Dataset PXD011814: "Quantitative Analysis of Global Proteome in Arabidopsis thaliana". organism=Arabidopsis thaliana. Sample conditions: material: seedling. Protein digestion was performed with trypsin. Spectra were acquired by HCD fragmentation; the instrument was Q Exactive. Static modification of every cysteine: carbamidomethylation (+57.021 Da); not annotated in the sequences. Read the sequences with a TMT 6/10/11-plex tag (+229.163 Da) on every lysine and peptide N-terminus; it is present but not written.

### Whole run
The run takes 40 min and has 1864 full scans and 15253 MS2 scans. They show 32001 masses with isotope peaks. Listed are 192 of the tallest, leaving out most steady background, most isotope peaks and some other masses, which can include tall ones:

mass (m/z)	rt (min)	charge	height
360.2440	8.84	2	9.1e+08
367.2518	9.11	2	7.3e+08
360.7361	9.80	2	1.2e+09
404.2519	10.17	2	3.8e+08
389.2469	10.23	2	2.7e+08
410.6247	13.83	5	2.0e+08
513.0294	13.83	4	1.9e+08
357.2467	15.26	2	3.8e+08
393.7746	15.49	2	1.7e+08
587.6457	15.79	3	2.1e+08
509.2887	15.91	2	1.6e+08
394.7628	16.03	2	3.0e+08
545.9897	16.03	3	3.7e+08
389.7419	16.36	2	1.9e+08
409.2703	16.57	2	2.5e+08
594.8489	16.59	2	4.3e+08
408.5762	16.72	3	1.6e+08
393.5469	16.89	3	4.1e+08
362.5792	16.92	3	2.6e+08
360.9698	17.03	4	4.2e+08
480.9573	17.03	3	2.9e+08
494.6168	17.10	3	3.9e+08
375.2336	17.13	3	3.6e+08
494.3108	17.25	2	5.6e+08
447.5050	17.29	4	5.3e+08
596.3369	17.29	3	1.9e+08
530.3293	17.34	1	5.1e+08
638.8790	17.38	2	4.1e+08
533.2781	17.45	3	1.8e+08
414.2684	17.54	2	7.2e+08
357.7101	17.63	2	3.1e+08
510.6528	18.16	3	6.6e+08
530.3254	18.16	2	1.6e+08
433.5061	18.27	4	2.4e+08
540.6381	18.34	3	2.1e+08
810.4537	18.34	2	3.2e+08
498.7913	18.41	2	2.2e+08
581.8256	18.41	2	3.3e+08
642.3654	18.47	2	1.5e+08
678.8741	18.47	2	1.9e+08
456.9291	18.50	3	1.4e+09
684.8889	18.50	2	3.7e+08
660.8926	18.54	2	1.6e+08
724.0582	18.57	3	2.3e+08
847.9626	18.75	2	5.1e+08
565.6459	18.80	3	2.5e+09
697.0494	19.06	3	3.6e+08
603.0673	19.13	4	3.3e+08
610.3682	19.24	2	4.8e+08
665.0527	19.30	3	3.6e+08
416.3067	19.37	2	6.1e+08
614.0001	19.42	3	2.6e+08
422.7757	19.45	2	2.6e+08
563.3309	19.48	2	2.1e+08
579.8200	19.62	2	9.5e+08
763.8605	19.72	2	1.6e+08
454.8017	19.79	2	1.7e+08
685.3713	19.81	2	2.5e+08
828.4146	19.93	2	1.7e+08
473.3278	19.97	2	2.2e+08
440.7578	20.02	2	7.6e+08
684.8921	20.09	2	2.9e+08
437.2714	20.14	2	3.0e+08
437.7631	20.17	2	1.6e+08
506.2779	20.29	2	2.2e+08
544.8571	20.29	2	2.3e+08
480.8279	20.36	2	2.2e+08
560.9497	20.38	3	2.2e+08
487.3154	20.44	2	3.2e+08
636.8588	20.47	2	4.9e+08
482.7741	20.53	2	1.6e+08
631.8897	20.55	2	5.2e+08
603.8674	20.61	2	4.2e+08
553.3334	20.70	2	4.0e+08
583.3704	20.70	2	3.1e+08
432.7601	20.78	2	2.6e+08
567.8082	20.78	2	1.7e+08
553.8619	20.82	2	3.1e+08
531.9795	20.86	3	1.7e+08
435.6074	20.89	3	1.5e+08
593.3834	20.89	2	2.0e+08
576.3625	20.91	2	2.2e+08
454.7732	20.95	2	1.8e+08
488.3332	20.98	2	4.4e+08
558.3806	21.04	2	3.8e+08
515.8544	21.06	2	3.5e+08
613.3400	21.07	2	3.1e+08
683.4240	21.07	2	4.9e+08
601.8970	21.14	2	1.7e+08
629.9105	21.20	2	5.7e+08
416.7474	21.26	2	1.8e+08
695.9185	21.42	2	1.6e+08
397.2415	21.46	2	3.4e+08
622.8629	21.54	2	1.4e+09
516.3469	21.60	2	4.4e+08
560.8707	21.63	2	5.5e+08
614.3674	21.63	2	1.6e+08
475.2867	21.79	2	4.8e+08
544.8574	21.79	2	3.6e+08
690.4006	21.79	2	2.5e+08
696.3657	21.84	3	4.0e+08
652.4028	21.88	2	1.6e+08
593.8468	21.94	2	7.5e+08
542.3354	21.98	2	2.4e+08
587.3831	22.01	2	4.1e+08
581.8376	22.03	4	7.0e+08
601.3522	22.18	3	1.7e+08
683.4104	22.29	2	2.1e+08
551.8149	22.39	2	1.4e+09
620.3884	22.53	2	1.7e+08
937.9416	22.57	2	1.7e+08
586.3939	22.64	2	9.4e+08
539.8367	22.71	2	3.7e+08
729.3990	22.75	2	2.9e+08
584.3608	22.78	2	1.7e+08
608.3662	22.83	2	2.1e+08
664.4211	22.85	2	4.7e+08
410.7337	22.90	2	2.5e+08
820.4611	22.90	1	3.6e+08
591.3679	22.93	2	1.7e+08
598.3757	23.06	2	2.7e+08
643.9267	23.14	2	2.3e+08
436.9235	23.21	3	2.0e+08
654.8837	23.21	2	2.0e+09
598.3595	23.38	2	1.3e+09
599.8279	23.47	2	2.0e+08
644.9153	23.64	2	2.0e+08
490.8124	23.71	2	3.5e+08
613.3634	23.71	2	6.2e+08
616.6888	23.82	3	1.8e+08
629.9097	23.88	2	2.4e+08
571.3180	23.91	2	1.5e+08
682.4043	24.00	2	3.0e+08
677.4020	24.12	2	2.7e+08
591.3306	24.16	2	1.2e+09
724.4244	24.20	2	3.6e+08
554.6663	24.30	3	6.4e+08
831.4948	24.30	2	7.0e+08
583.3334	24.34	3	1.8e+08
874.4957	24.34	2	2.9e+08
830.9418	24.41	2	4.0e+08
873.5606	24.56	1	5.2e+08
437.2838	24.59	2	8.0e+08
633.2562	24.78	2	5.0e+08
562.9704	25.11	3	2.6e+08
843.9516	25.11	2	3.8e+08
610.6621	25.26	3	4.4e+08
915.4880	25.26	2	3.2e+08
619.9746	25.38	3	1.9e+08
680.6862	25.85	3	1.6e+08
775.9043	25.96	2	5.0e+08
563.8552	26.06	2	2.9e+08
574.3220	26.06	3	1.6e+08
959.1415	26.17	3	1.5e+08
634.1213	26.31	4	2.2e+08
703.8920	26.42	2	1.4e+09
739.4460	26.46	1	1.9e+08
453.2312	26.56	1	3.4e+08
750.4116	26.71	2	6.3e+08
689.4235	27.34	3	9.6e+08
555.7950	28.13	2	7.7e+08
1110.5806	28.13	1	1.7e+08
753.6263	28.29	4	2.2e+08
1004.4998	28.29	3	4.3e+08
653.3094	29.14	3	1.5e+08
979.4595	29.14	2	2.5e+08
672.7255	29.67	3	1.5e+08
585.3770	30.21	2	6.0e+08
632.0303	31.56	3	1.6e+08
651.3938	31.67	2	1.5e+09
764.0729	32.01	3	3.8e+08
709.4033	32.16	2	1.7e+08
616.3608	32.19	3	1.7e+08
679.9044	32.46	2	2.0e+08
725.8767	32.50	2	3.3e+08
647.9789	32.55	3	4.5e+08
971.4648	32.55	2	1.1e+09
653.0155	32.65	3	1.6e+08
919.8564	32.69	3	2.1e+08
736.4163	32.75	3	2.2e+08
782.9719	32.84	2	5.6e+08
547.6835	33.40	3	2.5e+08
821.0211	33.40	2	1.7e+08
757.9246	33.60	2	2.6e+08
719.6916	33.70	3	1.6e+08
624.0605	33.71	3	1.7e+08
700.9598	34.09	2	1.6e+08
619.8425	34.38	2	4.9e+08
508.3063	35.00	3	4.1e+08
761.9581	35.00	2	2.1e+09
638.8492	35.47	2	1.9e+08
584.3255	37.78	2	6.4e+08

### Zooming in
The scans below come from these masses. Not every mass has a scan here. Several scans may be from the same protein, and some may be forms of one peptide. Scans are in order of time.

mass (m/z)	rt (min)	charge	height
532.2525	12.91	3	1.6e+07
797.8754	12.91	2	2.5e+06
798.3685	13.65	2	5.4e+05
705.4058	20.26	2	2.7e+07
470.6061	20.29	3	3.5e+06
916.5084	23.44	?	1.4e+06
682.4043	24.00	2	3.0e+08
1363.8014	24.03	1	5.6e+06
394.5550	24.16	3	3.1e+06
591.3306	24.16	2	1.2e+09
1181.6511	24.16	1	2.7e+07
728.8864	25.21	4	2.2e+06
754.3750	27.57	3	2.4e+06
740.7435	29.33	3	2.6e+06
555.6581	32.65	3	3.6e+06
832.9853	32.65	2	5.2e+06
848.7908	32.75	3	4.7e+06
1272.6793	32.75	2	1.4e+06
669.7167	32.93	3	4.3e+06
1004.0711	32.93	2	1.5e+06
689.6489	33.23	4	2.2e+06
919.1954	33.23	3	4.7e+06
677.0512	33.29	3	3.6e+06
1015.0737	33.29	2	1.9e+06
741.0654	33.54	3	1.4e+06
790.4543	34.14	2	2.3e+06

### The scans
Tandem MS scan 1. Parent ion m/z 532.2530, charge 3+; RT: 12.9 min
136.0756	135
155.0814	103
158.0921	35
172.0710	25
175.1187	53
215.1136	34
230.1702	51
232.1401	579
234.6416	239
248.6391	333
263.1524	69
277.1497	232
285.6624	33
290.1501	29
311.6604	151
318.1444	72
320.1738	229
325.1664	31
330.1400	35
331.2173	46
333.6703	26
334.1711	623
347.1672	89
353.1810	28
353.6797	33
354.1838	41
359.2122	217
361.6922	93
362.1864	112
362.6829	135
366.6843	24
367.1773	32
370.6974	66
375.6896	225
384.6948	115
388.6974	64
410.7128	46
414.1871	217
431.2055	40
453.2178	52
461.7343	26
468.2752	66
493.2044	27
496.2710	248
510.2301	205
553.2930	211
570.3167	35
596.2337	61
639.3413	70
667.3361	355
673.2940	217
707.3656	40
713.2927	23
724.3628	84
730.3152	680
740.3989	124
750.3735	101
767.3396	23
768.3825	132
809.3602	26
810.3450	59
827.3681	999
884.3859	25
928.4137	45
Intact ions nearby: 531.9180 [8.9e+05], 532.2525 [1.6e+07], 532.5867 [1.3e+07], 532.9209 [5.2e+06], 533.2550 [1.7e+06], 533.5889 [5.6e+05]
ID: EHGNTPGYYDGR, 99%
Source protein: Ribulose bisphosphate carboxylase small subunit 2B, chloroplastic (RBCS-2B, P10797) (or a close relative)
Fragment matches:
  175.1187 y1 +R
  232.1401 y2 +G
  347.1672 y3 +D
  510.2301 y4 +Y
  673.2940 y5 +Y
  730.3152 y6 +G
  827.3681 y7 +P
  414.1871 y7++
  928.4137 y8 +T
  359.2122 b1 +E
  496.2710 b2 +H
  248.6391 b2++
  553.2930 b3 +G
  277.1497 b3++
  667.3361 b4 +N
  334.1711 b4++
  768.3825 b5 +T
  384.6948 b5++
  461.7343 b7++ +PG
  158.0921 y1-NH3
  215.1136 y2-NH3
  330.1400 y3-NH3
  493.2044 y4-NH3
  713.2927 y6-NH3
  809.3602 y7-H2O
  810.3450 y7-NH3
  325.1664 b4-H2O++
  750.3735 b5-H2O
  375.6896 b5-H2O++
  453.2178 b7-NH3++
  331.2173 a1
  468.2752 a2
  639.3413 a4
  155.0814 int. PG
  172.0710 int. GN
  318.1444 int. PGY
  596.2337 int. PGYYD
  136.0756 imm(Y)
  230.1702 tag ion

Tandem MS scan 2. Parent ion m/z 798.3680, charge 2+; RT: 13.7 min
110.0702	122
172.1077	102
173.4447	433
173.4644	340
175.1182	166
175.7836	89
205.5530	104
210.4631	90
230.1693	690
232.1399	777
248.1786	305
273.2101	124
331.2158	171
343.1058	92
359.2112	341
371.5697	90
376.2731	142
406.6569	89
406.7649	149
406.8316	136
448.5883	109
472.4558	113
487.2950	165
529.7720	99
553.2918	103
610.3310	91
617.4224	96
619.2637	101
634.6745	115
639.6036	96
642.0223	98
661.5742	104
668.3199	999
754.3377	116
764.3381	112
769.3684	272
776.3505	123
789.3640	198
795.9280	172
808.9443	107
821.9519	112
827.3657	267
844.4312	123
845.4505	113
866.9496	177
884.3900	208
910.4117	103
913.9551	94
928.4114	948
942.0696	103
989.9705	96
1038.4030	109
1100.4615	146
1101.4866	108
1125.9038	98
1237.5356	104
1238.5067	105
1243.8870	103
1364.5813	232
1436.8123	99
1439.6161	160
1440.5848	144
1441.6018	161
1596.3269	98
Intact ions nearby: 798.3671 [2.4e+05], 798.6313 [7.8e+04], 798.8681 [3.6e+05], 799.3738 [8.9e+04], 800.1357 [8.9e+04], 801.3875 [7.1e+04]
Against scan 1, this peptide measures about 0.98 Da heavier. The peaks in common include that scan's b1, b3, y1, y2, y7 and y8. Moved by the same mass: scan 1's b4 to 668.3199, b5 to 769.3684.
ID: EHGN(deam)TPGYYDGR, 99%
Source protein: Ribulose bisphosphate carboxylase small subunit 2B, chloroplastic (RBCS-2B, P10797) (or a close relative)
Fragment matches:
  175.1182 y1 +R
  232.1399 y2 +G
  827.3657 y7
  928.4114 y8 +T
  1100.4615 y10 +GN(deam)
  619.2637 y11++ +H
  359.2112 b1 +E
  553.2918 b3 +HG
  668.3199 b4 +N(deam)
  769.3684 b5 +T
  1364.5813 b10
  910.4117 y8-H2O
  331.2158 a1
  789.3640 p-H2O++
  110.0702 imm(H)
  230.1693 tag ion

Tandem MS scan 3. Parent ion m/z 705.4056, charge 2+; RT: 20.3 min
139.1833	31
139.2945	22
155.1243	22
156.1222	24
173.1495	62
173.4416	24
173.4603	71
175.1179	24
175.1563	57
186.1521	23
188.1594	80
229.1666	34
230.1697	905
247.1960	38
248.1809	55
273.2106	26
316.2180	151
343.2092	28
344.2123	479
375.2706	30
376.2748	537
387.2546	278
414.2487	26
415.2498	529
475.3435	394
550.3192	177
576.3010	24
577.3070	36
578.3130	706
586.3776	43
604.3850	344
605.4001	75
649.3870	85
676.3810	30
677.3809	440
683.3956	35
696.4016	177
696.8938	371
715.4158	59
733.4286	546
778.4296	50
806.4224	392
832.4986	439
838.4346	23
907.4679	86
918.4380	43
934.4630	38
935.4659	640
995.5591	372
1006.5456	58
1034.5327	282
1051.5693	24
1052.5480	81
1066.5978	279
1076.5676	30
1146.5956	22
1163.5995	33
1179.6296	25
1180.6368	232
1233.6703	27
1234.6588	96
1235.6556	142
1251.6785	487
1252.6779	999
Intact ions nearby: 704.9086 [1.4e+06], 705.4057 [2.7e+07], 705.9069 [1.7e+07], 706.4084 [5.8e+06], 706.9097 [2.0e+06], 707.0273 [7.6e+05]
ID: NAYVEEVK, 99%
Source protein: Obg-like ATPase 1 (ENGD-2, F4I3J0)
Fragment matches:
  376.2748 y1 +K
  475.3435 y2 +V
  604.3850 y3 +E
  733.4286 y4 +E
  832.4986 y5 +V
  995.5591 y6 +Y
  1066.5978 y7 +A
  344.2123 b1 +N
  415.2498 b2 +A
  578.3130 b3 +Y
  677.3809 b4 +V
  806.4224 b5 +E
  935.4659 b6 +E
  1034.5327 b7 +V
  586.3776 y3-H2O
  715.4158 y4-H2O
  918.4380 b6-NH3
  316.2180 a1
  387.2546 a2
  550.3192 a3
  649.3870 a4
  778.4296 a5
  907.4679 a6
  1006.5456 a7
  696.4016 p-H2O++
  696.8938 p-NH3++
  230.1697 tag ion

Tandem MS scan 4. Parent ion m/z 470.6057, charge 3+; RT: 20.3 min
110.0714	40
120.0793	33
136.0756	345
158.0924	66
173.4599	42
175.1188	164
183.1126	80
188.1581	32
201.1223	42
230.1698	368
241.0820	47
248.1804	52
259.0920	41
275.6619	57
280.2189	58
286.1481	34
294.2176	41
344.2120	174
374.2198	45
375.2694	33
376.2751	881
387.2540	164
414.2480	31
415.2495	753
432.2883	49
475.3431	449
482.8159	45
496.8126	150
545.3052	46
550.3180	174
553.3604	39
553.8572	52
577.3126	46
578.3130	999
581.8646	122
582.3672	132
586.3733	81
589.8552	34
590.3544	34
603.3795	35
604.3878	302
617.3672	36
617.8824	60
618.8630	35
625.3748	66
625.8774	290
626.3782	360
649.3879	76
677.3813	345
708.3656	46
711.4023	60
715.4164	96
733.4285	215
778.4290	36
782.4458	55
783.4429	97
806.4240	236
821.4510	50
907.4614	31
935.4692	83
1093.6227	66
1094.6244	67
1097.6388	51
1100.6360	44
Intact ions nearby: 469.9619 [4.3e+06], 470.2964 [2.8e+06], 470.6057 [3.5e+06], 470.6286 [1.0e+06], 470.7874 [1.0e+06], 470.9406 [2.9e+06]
The same neutral mass as scan 3, at another charge and at about the same time. Recurring here: scan 3's b3, b4, b5, b6, y1, y2, y3 and y4.
ID: NAYVEEVK, 99%
Source protein: Obg-like ATPase 1 (ENGD-2, F4I3J0)
Fragment matches:
  376.2751 y1 +K
  475.3431 y2 +V
  604.3878 y3 +E
  733.4285 y4 +E
  344.2120 b1 +N
  415.2495 b2 +A
  578.3130 b3 +Y
  677.3813 b4 +V
  806.4240 b5 +E
  935.4692 b6 +E
  586.3733 y3-H2O
  715.4164 y4-H2O
  387.2540 a2
  550.3180 a3
  649.3879 a4
  778.4290 a5
  241.0820 int. EE-H2O
  259.0920 int. EE
  136.0756 imm(Y)
  230.1698 tag ion

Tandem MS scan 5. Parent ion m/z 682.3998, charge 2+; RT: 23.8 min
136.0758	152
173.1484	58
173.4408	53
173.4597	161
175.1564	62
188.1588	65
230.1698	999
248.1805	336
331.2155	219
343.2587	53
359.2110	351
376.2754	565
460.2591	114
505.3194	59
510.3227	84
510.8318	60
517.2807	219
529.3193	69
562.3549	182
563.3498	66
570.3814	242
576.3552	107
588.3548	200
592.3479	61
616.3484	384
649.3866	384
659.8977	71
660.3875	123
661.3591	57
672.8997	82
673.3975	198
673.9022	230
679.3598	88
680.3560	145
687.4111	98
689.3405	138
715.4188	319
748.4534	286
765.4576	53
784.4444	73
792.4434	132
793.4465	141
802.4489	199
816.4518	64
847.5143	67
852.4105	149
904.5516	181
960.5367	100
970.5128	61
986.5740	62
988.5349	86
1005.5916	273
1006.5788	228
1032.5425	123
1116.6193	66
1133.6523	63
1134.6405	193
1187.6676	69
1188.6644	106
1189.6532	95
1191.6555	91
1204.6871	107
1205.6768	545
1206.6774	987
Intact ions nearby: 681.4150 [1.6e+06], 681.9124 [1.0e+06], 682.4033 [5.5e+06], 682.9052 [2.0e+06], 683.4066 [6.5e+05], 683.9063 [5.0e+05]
ID: ETGVVSWK, 99%
Source protein: ABC transporter C family member 1 (ABCC1, Q9C8G9)
Fragment matches:
  376.2754 y1 +K
  562.3549 y2 +W
  649.3866 y3 +S
  748.4534 y4 +V
  847.5143 y5 +V
  904.5516 y6 +G
  1005.5916 y7 +T
  359.2110 b1 +E
  460.2591 b2 +T
  517.2807 b3 +G
  616.3484 b4 +V
  715.4188 b5 +V
  802.4489 b6 +S
  988.5349 b7 +W
  784.4444 b6-H2O
  970.5128 b7-H2O
  331.2155 a1
  588.3548 a4
  960.5367 a7
  673.3975 p-H2O++
  230.1698 tag ion
  673.9022 p-H2O++ isotope

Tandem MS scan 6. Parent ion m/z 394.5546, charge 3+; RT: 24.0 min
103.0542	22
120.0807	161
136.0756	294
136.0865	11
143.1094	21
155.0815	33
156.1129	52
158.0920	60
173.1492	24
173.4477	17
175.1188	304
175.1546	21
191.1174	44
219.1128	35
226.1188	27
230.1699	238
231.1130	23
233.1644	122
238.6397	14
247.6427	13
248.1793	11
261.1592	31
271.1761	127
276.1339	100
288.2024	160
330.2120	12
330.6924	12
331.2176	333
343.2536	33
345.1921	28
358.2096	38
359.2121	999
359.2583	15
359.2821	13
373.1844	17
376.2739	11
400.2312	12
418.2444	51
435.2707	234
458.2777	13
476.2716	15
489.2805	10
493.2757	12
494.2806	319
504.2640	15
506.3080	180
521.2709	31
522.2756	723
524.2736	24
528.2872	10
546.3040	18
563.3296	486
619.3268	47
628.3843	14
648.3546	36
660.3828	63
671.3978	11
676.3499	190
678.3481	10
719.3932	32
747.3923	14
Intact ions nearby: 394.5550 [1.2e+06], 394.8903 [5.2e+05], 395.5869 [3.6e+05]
ID: EYPGAFIR, 99%
Source protein: Ribulose bisphosphate carboxylase small subunit 2B, chloroplastic (RBCS-2B, P10797) (or a close relative)
Fragment matches:
  175.1188 y1 +R
  288.2024 y2 +I
  435.2707 y3 +F
  506.3080 y4 +A
  563.3296 y5 +G
  660.3828 y6 +P
  330.6924 y6++
  359.2121 b1 +E
  522.2756 b2 +Y
  619.3268 b3 +P
  676.3499 b4 +G
  747.3923 b5 +A
  158.0920 y1-NH3
  271.1761 y2-NH3
  418.2444 y3-NH3
  489.2805 y4-NH3
  546.3040 y5-NH3
  504.2640 b2-H2O
  331.2176 a1
  494.2806 a2
  648.3546 a4
  719.3932 a5
  155.0815 int. PG
  191.1174 int. AF-CO
  219.1128 int. AF
  226.1188 int. PGA
  233.1644 int. FI-CO
  261.1592 int. FI
  276.1339 int. GAF
  373.1844 int. PGAF
  120.0807 imm(F)
  136.0756 imm(Y)
  230.1699 tag ion

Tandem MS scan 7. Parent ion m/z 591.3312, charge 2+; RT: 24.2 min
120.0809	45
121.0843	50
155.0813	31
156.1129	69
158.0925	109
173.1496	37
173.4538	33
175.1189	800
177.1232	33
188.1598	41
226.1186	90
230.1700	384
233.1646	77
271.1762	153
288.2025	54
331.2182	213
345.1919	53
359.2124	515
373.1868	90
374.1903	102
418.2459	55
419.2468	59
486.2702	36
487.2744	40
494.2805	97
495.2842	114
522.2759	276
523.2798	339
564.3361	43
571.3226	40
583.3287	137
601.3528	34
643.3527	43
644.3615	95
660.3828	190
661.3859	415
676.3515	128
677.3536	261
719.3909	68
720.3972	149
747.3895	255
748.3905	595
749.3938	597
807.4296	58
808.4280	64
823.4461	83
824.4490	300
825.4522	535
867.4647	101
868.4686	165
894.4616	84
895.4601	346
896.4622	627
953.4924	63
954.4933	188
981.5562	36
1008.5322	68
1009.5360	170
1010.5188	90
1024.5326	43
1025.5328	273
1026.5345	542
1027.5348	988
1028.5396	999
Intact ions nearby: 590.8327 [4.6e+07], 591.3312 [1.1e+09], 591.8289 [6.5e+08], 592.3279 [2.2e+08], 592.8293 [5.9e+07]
The same neutral mass as scan 6, at another charge and at about the same time. The peaks in common include that scan's b1, b2, b4, b5, y1, y2 and y6.
ID: EYPGAFIR, 99%
Source protein: Ribulose bisphosphate carboxylase small subunit 2B, chloroplastic (RBCS-2B, P10797) (or a close relative)
Fragment matches:
  175.1189 y1 +R
  288.2025 y2 +I
  660.3828 y6
  823.4461 y7 +Y
  359.2124 b1 +E
  522.2759 b2 +Y
  676.3515 b4 +PG
  747.3895 b5 +A
  894.4616 b6 +F
  158.0925 y1-NH3
  271.1762 y2-NH3
  418.2459 y3-NH3
  643.3527 y6-NH3
  331.2182 a1
  494.2805 a2
  719.3909 a5
  226.1186 int. PGA
  373.1868 int. PGAF
  486.2702 int. PGAFI
  120.0809 imm(F)
  230.1700 tag ion

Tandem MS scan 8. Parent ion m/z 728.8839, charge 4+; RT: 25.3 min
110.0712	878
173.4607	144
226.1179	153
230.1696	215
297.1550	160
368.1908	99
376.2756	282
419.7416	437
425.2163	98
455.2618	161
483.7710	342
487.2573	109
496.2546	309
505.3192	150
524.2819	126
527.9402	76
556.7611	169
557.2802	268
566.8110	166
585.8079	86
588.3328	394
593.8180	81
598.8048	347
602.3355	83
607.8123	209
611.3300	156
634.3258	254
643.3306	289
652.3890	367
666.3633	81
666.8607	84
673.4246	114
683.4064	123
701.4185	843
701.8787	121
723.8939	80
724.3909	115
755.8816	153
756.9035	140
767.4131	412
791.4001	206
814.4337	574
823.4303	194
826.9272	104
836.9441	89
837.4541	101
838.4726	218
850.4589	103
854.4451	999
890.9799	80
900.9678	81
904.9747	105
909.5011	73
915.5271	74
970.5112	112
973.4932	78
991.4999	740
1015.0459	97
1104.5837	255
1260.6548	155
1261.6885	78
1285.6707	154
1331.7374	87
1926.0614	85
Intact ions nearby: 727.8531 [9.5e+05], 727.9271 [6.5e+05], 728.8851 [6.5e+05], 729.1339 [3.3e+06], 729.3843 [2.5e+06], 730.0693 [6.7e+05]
ID: AWTIHAGM(ox)TAPQAAGVIHSDFEK, 99%
Source protein: Obg-like ATPase 1 (ENGD-2, F4I3J0)
Fragment matches:
  376.2756 y1 +K
  505.3192 y2 +E
  652.3890 y3 +F
  767.4131 y4 +D
  854.4451 y5 +S
  991.4999 y6 +H
  496.2546 y6++
  1104.5837 y7 +I
  602.3355 y8++ +V
  1260.6548 y9 +G
  1331.7374 y10 +A
  666.3633 y10++
  701.8787 y11++ +A
  814.4337 y13++ +PQ
  588.3328 b3 +AWT
  701.4185 b4 +I
  838.4726 b5 +H
  419.7416 b5++
  909.5011 b6 +A
  455.2618 b6++
  483.7710 b7++ +G
  557.2802 b8++ +M(ox)
  607.8123 b9++ +T
  1285.6707 b10 +A
  643.3306 b10++
  755.8816 b12++ +PQ
  791.4001 b13++ +A
  826.9272 b14++ +A
  904.9747 b16++ +GV
  973.4932 y6-H2O
  487.2573 y6-H2O++
  593.8180 y8-NH3++
  756.9035 y12-H2O++
  683.4064 b4-H2O
  598.8048 b9-H2O++
  634.3258 b10-H2O++
  673.4246 a4
  724.3909 p-H2O++++
  226.1179 int. PQ
  297.1550 int. APQ
  368.1908 int. APQA
  425.2163 int. PQAAG
  524.2819 int. PQAAGV
  110.0712 imm(H)
  230.1696 tag ion
  666.8607 y10++ isotope

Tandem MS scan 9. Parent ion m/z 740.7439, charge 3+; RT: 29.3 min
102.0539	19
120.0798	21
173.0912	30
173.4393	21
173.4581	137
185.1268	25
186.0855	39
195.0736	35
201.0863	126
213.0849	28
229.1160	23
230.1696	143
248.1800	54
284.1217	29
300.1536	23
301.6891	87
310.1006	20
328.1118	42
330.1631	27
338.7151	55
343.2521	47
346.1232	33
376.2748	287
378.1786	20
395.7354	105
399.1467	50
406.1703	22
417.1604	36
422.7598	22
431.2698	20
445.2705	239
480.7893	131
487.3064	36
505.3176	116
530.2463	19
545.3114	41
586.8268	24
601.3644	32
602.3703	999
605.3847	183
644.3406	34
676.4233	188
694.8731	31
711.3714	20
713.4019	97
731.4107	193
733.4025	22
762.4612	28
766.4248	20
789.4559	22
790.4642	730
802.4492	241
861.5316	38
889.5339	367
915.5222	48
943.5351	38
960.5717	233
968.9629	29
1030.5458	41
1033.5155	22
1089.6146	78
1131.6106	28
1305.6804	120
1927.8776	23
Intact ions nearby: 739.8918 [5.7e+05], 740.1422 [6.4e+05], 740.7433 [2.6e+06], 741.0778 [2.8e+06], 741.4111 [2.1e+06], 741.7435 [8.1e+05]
ID: IYVANVAETDLAEPEK, 99%
Source protein: Obg-like ATPase 1 (ENGD-2, F4I3J0)
Fragment matches:
  376.2748 y1 +K
  505.3176 y2 +E
  602.3703 y3 +P
  301.6891 y3++
  731.4107 y4 +E
  802.4492 y5 +A
  915.5222 y6 +L
  1030.5458 y7 +D
  1131.6106 y8 +T
  343.2521 b1 +I
  605.3847 b3 +YV
  676.4233 b4 +A
  790.4642 b5 +N
  889.5339 b6 +V
  960.5717 b7 +A
  1089.6146 b8 +E
  1305.6804 b10 +TD
  487.3064 y2-H2O
  713.4019 y4-H2O
  943.5351 b7-NH3
  173.0912 int. AE-CO
  185.1268 int. LA
  186.0855 int. AN
  201.0863 int. AE
  229.1160 int. DL
  300.1536 int. VAE
  328.1118 int. ETD-H2O
  330.1631 int. TDL
  346.1232 int. ETD
  417.1604 int. AETD
  102.0539 imm(E)
  230.1696 tag ion

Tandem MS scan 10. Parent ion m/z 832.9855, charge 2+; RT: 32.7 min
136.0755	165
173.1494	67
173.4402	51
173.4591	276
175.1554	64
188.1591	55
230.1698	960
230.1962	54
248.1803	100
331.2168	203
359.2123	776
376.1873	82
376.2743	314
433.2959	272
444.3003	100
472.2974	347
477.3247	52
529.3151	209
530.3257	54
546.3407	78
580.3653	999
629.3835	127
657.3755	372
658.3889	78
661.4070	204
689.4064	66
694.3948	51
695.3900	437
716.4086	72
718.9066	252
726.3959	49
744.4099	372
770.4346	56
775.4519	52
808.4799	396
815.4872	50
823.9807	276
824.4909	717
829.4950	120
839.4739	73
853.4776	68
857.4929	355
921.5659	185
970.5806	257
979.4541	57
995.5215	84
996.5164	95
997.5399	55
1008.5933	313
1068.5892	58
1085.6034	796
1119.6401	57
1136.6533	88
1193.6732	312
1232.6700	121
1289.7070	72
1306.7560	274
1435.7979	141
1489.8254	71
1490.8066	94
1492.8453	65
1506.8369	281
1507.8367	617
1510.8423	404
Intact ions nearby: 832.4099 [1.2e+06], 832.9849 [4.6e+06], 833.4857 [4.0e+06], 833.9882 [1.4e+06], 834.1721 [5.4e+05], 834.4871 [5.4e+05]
ID: ELGQSLLDFGK, 99%
Source protein: Sorting nexin 1 (SNX1, Q9FG38)
Fragment matches:
  376.2743 y1 +K
  433.2959 y2 +G
  580.3653 y3 +F
  695.3900 y4 +D
  808.4799 y5 +L
  921.5659 y6 +L
  1008.5933 y7 +S
  1136.6533 y8 +Q
  1193.6732 y9 +G
  1306.7560 y10 +L
  359.2123 b1 +E
  472.2974 b2 +L
  529.3151 b3 +G
  657.3755 b4 +Q
  744.4099 b5 +S
  857.4929 b6 +L
  970.5806 b7 +L
  1085.6034 b8 +D
  1232.6700 b9 +F
  1289.7070 b10 +G
  726.3959 b5-H2O
  839.4739 b6-H2O
  1068.5892 b8-NH3
  331.2168 a1
  444.3003 a2
  629.3835 a4
  716.4086 a5
  829.4950 a6
  823.9807 p-H2O++
  376.1873 int. LDF
  230.1698 tag ion

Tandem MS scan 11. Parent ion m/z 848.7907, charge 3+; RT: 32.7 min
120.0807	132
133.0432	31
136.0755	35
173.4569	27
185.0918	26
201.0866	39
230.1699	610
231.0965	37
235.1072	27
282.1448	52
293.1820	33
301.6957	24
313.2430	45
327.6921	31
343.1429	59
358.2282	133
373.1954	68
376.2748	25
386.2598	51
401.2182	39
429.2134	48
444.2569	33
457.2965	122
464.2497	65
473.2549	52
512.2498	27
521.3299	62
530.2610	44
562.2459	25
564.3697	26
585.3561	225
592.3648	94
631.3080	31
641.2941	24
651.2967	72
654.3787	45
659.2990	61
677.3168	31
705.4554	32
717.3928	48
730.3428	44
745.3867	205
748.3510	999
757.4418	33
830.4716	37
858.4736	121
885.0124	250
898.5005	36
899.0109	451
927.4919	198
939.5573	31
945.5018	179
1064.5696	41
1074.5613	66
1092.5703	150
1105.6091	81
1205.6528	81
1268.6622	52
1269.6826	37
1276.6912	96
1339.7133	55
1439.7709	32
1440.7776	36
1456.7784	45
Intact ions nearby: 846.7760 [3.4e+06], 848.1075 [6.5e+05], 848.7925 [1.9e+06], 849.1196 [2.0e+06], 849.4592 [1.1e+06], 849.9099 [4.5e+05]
ID: QVQCISFIAYKPPSFTEA, 99%
Source protein: Ribulose bisphosphate carboxylase small subunit 2B, chloroplastic (RBCS-2B, P10797) (or a close relative)
Fragment matches:
  651.2967 y6
  748.3510 y7 +P
  1105.6091 y8 +K
  1268.6622 y9 +Y
  1339.7133 y10 +A
  358.2282 b1 +Q
  457.2965 b2 +V
  585.3561 b3 +Q
  745.3867 b4 +C
  858.4736 b5 +I
  945.5018 b6 +S
  1092.5703 b7 +F
  1205.6528 b8 +I
  1276.6912 b9 +A
  899.0109 b11++ +YK
  201.0866 y2-H2O
  730.3428 y7-H2O
  927.4919 b6-H2O
  1074.5613 b7-H2O
  717.3928 a4
  830.4716 a5
  1064.5696 a7
  185.0918 int. PS
  231.0965 int. TE
  235.1072 int. SF
  282.1448 int. PPS
  429.2134 int. PPSF
  521.3299 int. YK
  530.2610 int. PPSFT
  592.3648 int. AYK
  659.2990 int. PPSFTE
  120.0807 imm(F)
  133.0432 imm(C(cam))
  136.0755 imm(Y)
  230.1699 tag ion

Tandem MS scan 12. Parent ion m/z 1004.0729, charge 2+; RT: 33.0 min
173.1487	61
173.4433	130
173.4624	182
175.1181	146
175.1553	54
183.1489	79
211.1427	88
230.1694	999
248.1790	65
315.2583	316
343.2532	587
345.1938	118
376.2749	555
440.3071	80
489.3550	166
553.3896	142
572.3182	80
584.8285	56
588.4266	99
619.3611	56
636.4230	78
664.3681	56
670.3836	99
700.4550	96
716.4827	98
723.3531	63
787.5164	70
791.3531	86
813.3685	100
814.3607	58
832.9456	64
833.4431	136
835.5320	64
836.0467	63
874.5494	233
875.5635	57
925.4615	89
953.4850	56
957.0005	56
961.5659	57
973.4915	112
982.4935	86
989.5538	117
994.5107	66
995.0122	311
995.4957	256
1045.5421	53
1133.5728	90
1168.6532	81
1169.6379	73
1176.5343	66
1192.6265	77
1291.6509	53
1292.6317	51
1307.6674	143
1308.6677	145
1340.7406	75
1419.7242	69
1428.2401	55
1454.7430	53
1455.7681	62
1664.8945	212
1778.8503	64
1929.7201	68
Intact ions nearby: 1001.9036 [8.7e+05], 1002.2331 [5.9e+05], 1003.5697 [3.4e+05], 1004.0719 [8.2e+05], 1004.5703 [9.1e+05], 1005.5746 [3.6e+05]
ID: LPLFGCTDSAQVLK, 99%
Source protein: Ribulose bisphosphate carboxylase small subunit 2B, chloroplastic (RBCS-2B, P10797) (or a close relative)
Fragment matches:
  376.2749 y1 +K
  489.3550 y2 +L
  588.4266 y3 +V
  716.4827 y4 +Q
  787.5164 y5 +A
  874.5494 y6 +S
  1307.6674 y10
  1454.7430 y11 +F
  1664.8945 y13 +PL
  832.9456 y13++
  343.2532 b1 +L
  440.3071 b2 +P
  553.3896 b3 +L
  700.4550 b4 +F
  1133.5728 b8
  1291.6509 b10 +SA
  1419.7242 b11 +Q
  315.2583 a1
  230.1694 tag ion
  1308.6677 y10 isotope

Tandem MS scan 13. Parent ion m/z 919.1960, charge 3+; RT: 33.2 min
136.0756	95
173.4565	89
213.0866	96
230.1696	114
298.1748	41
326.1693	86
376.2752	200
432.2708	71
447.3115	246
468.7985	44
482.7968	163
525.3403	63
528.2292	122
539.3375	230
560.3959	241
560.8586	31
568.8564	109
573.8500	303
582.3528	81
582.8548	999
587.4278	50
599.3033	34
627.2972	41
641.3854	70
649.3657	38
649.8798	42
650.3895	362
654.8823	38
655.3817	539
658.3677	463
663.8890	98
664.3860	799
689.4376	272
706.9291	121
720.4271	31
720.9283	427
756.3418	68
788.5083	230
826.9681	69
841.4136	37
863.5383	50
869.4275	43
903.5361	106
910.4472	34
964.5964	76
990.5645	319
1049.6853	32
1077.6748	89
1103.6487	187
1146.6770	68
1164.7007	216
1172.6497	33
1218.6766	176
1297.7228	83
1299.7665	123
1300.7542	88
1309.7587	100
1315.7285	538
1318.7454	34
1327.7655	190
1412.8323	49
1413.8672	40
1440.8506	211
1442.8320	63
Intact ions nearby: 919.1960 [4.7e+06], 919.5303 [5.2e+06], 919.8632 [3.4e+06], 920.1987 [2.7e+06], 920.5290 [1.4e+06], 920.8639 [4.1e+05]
ID: KFETLSYLPDLSDVELAK, 99%
Source protein: Ribulose bisphosphate carboxylase small subunit 2B, chloroplastic (RBCS-2B, P10797) (or a close relative)
Fragment matches:
  376.2752 y1 +K
  447.3115 y2 +A
  560.3959 y3 +L
  689.4376 y4 +E
  788.5083 y5 +V
  903.5361 y6 +D
  990.5645 y7 +S
  1103.6487 y8 +L
  1218.6766 y9 +D
  1315.7285 y10 +P
  658.3677 y10++
  587.4278 b1 +K
  863.5383 b3 +FE
  432.2708 b3++
  482.7968 b4++ +T
  1077.6748 b5 +L
  539.3375 b5++
  1164.7007 b6 +S
  582.8548 b6++
  1327.7655 b7 +Y
  664.3860 b7++
  1440.8506 b8 +L
  720.9283 b8++
  826.9681 b10++ +PD
  1297.7228 y10-H2O
  649.3657 y10-H2O++
  573.8500 b6-H2O++
  1309.7587 b7-H2O
  655.3817 b7-H2O++
  1299.7665 a7
  213.0866 int. PD
  326.1693 int. LPD
  528.2292 int. PDLSD
  627.2972 int. PDLSDV
  136.0756 imm(Y)
  230.1696 tag ion

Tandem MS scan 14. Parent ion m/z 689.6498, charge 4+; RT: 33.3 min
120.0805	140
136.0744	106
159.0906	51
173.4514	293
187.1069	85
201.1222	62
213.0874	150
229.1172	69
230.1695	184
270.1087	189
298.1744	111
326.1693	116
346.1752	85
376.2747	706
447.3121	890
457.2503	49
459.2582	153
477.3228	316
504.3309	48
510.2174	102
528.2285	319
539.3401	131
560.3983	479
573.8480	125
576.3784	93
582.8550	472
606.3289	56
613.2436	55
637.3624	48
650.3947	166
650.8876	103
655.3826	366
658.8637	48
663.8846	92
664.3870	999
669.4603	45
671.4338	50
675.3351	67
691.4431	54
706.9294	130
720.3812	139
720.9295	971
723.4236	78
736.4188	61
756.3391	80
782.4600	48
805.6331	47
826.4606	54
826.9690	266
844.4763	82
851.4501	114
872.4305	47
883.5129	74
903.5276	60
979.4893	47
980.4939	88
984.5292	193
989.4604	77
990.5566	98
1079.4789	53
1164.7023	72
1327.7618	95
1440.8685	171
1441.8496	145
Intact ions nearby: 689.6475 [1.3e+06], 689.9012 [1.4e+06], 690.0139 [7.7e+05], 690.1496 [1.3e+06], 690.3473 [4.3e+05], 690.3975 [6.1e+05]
The same neutral mass as scan 13, in a different charge state and at about the same time. The peaks in common include scan 13's b8, b8++, b10++, y1, y2, y3, y6 and y7.
ID: KFETLSYLPDLSDVELAK, 99%
Source protein: Ribulose bisphosphate carboxylase small subunit 2B, chloroplastic (RBCS-2B, P10797) (or a close relative)
Fragment matches:
  376.2747 y1 +K
  447.3121 y2 +A
  560.3983 y3 +L
  903.5276 y6 +DVE
  990.5566 y7 +S
  539.3401 b5++
  1164.7023 b6 +S
  582.8550 b6++
  1327.7618 b7 +Y
  664.3870 b7++
  1440.8685 b8 +L
  720.9295 b8++
  826.9690 b10++ +PD
  883.5129 b11++ +L
  984.5292 b13++ +SD
  671.4338 y4-H2O
  573.8480 b6-H2O++
  655.3826 b7-H2O++
  201.1222 int. LS
  213.0874 int. PD
  229.1172 int. DL
  326.1693 int. LPD
  528.2285 int. PDLSD
  120.0805 imm(F)
  136.0744 imm(Y)
  230.1695 tag ion

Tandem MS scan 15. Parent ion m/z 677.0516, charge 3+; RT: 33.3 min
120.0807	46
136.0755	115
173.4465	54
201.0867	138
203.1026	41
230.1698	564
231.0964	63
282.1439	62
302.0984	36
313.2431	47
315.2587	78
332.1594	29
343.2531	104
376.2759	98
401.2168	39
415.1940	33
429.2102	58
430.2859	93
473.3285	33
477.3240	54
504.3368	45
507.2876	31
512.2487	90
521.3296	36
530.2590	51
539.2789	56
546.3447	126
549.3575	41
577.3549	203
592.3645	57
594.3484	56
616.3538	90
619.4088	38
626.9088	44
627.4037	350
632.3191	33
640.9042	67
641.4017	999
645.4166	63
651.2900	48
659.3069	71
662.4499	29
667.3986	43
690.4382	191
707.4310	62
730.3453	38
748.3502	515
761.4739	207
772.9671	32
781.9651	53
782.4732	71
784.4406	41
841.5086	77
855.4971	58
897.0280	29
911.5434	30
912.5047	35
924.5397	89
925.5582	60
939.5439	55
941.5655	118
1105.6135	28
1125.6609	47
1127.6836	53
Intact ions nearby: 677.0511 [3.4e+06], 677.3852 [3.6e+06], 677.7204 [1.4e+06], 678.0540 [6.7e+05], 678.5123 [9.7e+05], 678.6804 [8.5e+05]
Relative to scan 11, this peptide measures about 515.22 Da lighter. Recurring here: scan 11's y6, y7 and y8. Moved by the same mass: scan 11's b5 to 343.2531 (b1 here), b6 to 430.2859 (b2 here), b7 to 577.3549 (b3 here), b8 to 690.4382 (b4 here), b9 to 761.4739 (b5 here).
ID: ISFIAYKPPSFTEA, 99%
Source protein: Ribulose bisphosphate carboxylase small subunit 2B, chloroplastic (RBCS-2B, P10797) (or a close relative)
Fragment matches:
  651.2900 y6
  748.3502 y7 +P
  1105.6135 y8 +K
  343.2531 b1 +I
  430.2859 b2 +S
  577.3549 b3 +F
  690.4382 b4 +I
  761.4739 b5 +A
  924.5397 b6 +Y
  641.4017 b7++ +K
  781.9651 b10++ +PPS
  855.4971 b11++ +F
  201.0867 y2-H2O
  730.3453 y7-H2O
  772.9671 b10-H2O++
  897.0280 b12-H2O++
  315.2587 a1
  549.3575 a3
  203.1026 int. TE-CO
  231.0964 int. TE
  282.1439 int. PPS
  332.1594 int. PSF
  429.2102 int. PPSF
  521.3296 int. YK
  530.2590 int. PPSFT
  592.3645 int. AYK
  659.3069 int. PPSFTE
  120.0807 imm(F)
  136.0755 imm(Y)
  230.1698 tag ion
  782.4732 b10++ isotope

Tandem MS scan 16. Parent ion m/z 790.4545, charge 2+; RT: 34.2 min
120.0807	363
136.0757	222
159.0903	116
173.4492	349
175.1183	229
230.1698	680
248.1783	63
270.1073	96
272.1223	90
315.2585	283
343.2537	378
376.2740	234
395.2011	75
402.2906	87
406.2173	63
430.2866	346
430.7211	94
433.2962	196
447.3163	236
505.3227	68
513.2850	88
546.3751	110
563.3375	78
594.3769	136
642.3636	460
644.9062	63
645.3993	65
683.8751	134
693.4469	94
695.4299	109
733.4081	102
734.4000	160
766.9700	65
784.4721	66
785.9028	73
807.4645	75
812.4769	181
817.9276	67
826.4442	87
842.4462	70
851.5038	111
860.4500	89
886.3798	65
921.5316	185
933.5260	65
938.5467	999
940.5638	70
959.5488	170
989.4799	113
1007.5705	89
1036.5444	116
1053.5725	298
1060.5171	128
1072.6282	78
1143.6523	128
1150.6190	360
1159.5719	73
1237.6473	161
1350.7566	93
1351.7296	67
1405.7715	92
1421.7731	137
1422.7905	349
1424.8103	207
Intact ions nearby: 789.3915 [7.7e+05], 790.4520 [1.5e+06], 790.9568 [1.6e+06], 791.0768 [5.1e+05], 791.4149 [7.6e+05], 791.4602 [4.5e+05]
ID: LSPN(deam)GLFLAYVR, 99%
Source protein: Dipeptidyl peptidase IV-like protein (MOP9.8, Q9FNF6)
Fragment matches:
  175.1183 y1 +R
  938.5467 y8
  1053.5725 y9 +N(deam)
  1150.6190 y10 +P
  1237.6473 y11 +S
  343.2537 b1 +L
  430.2866 b2 +S
  642.3636 b4 +PN(deam)
  812.4769 b6 +GL
  959.5488 b7 +F
  1072.6282 b8 +L
  1143.6523 b9 +A
  1405.7715 b11 +YV
  921.5316 y8-NH3
  1036.5444 y9-NH3
  315.2585 a1
  402.2906 a2
  784.4721 a6
  270.1073 int. PN(deam)G
  120.0807 imm(F)
  136.0757 imm(Y)
  230.1698 tag ion

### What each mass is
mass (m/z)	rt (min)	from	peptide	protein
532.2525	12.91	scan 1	EHGNTPGYYDGR	RBCS-2B (or a close relative)
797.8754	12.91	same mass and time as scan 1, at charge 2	EHGNTPGYYDGR	RBCS-2B (or a close relative)
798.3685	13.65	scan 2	EHGN(deam)TPGYYDGR	RBCS-2B (or a close relative)
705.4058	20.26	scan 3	NAYVEEVK	ENGD-2
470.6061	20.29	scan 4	NAYVEEVK	ENGD-2
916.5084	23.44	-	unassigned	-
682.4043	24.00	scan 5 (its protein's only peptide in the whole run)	ETGVVSWK	ABCC1 (rests on one peptide)
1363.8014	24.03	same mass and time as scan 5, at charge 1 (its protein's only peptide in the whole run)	ETGVVSWK	ABCC1 (rests on one peptide)
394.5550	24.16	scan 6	EYPGAFIR	RBCS-2B (or a close relative)
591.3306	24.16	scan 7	EYPGAFIR	RBCS-2B (or a close relative)
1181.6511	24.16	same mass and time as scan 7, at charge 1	EYPGAFIR	RBCS-2B (or a close relative)
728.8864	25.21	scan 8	AWTIHAGM(ox)TAPQAAGVIHSDFEK	ENGD-2
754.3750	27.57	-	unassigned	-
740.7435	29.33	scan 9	IYVANVAETDLAEPEK	ENGD-2
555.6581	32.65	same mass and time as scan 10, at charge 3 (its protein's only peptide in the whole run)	ELGQSLLDFGK	SNX1 (rests on one peptide)
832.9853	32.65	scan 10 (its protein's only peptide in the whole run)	ELGQSLLDFGK	SNX1 (rests on one peptide)
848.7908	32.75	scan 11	QVQCISFIAYKPPSFTEA	RBCS-2B (or a close relative)
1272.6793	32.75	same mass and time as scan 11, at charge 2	QVQCISFIAYKPPSFTEA	RBCS-2B (or a close relative)
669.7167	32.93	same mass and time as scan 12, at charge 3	LPLFGCTDSAQVLK	RBCS-2B (or a close relative)
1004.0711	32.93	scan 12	LPLFGCTDSAQVLK	RBCS-2B (or a close relative)
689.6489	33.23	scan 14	KFETLSYLPDLSDVELAK	RBCS-2B (or a close relative)
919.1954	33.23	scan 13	KFETLSYLPDLSDVELAK	RBCS-2B (or a close relative)
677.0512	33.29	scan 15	ISFIAYKPPSFTEA	RBCS-2B (or a close relative)
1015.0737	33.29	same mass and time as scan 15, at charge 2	ISFIAYKPPSFTEA	RBCS-2B (or a close relative)
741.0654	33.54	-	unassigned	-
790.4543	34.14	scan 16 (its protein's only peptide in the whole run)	LSPN(deam)GLFLAYVR	MOP9.8 (rests on one peptide)

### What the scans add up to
- Scans 1, 2, 6, 7, 11, 12, 13, 14 and 15: 6 peptides of Ribulose bisphosphate carboxylase small subunit 2B, chloroplastic (RBCS-2B, P10797). These scans cover residues 66-83, 109-120, 127-140, 148-155 and 164-181 of its 181 residues. Each could also come from a close relative.
- Scans 3, 4, 8 and 9: 3 peptides of Obg-like ATPase 1 (ENGD-2, F4I3J0). These scans cover residues 258-281 and 350-372 of its 421 residues.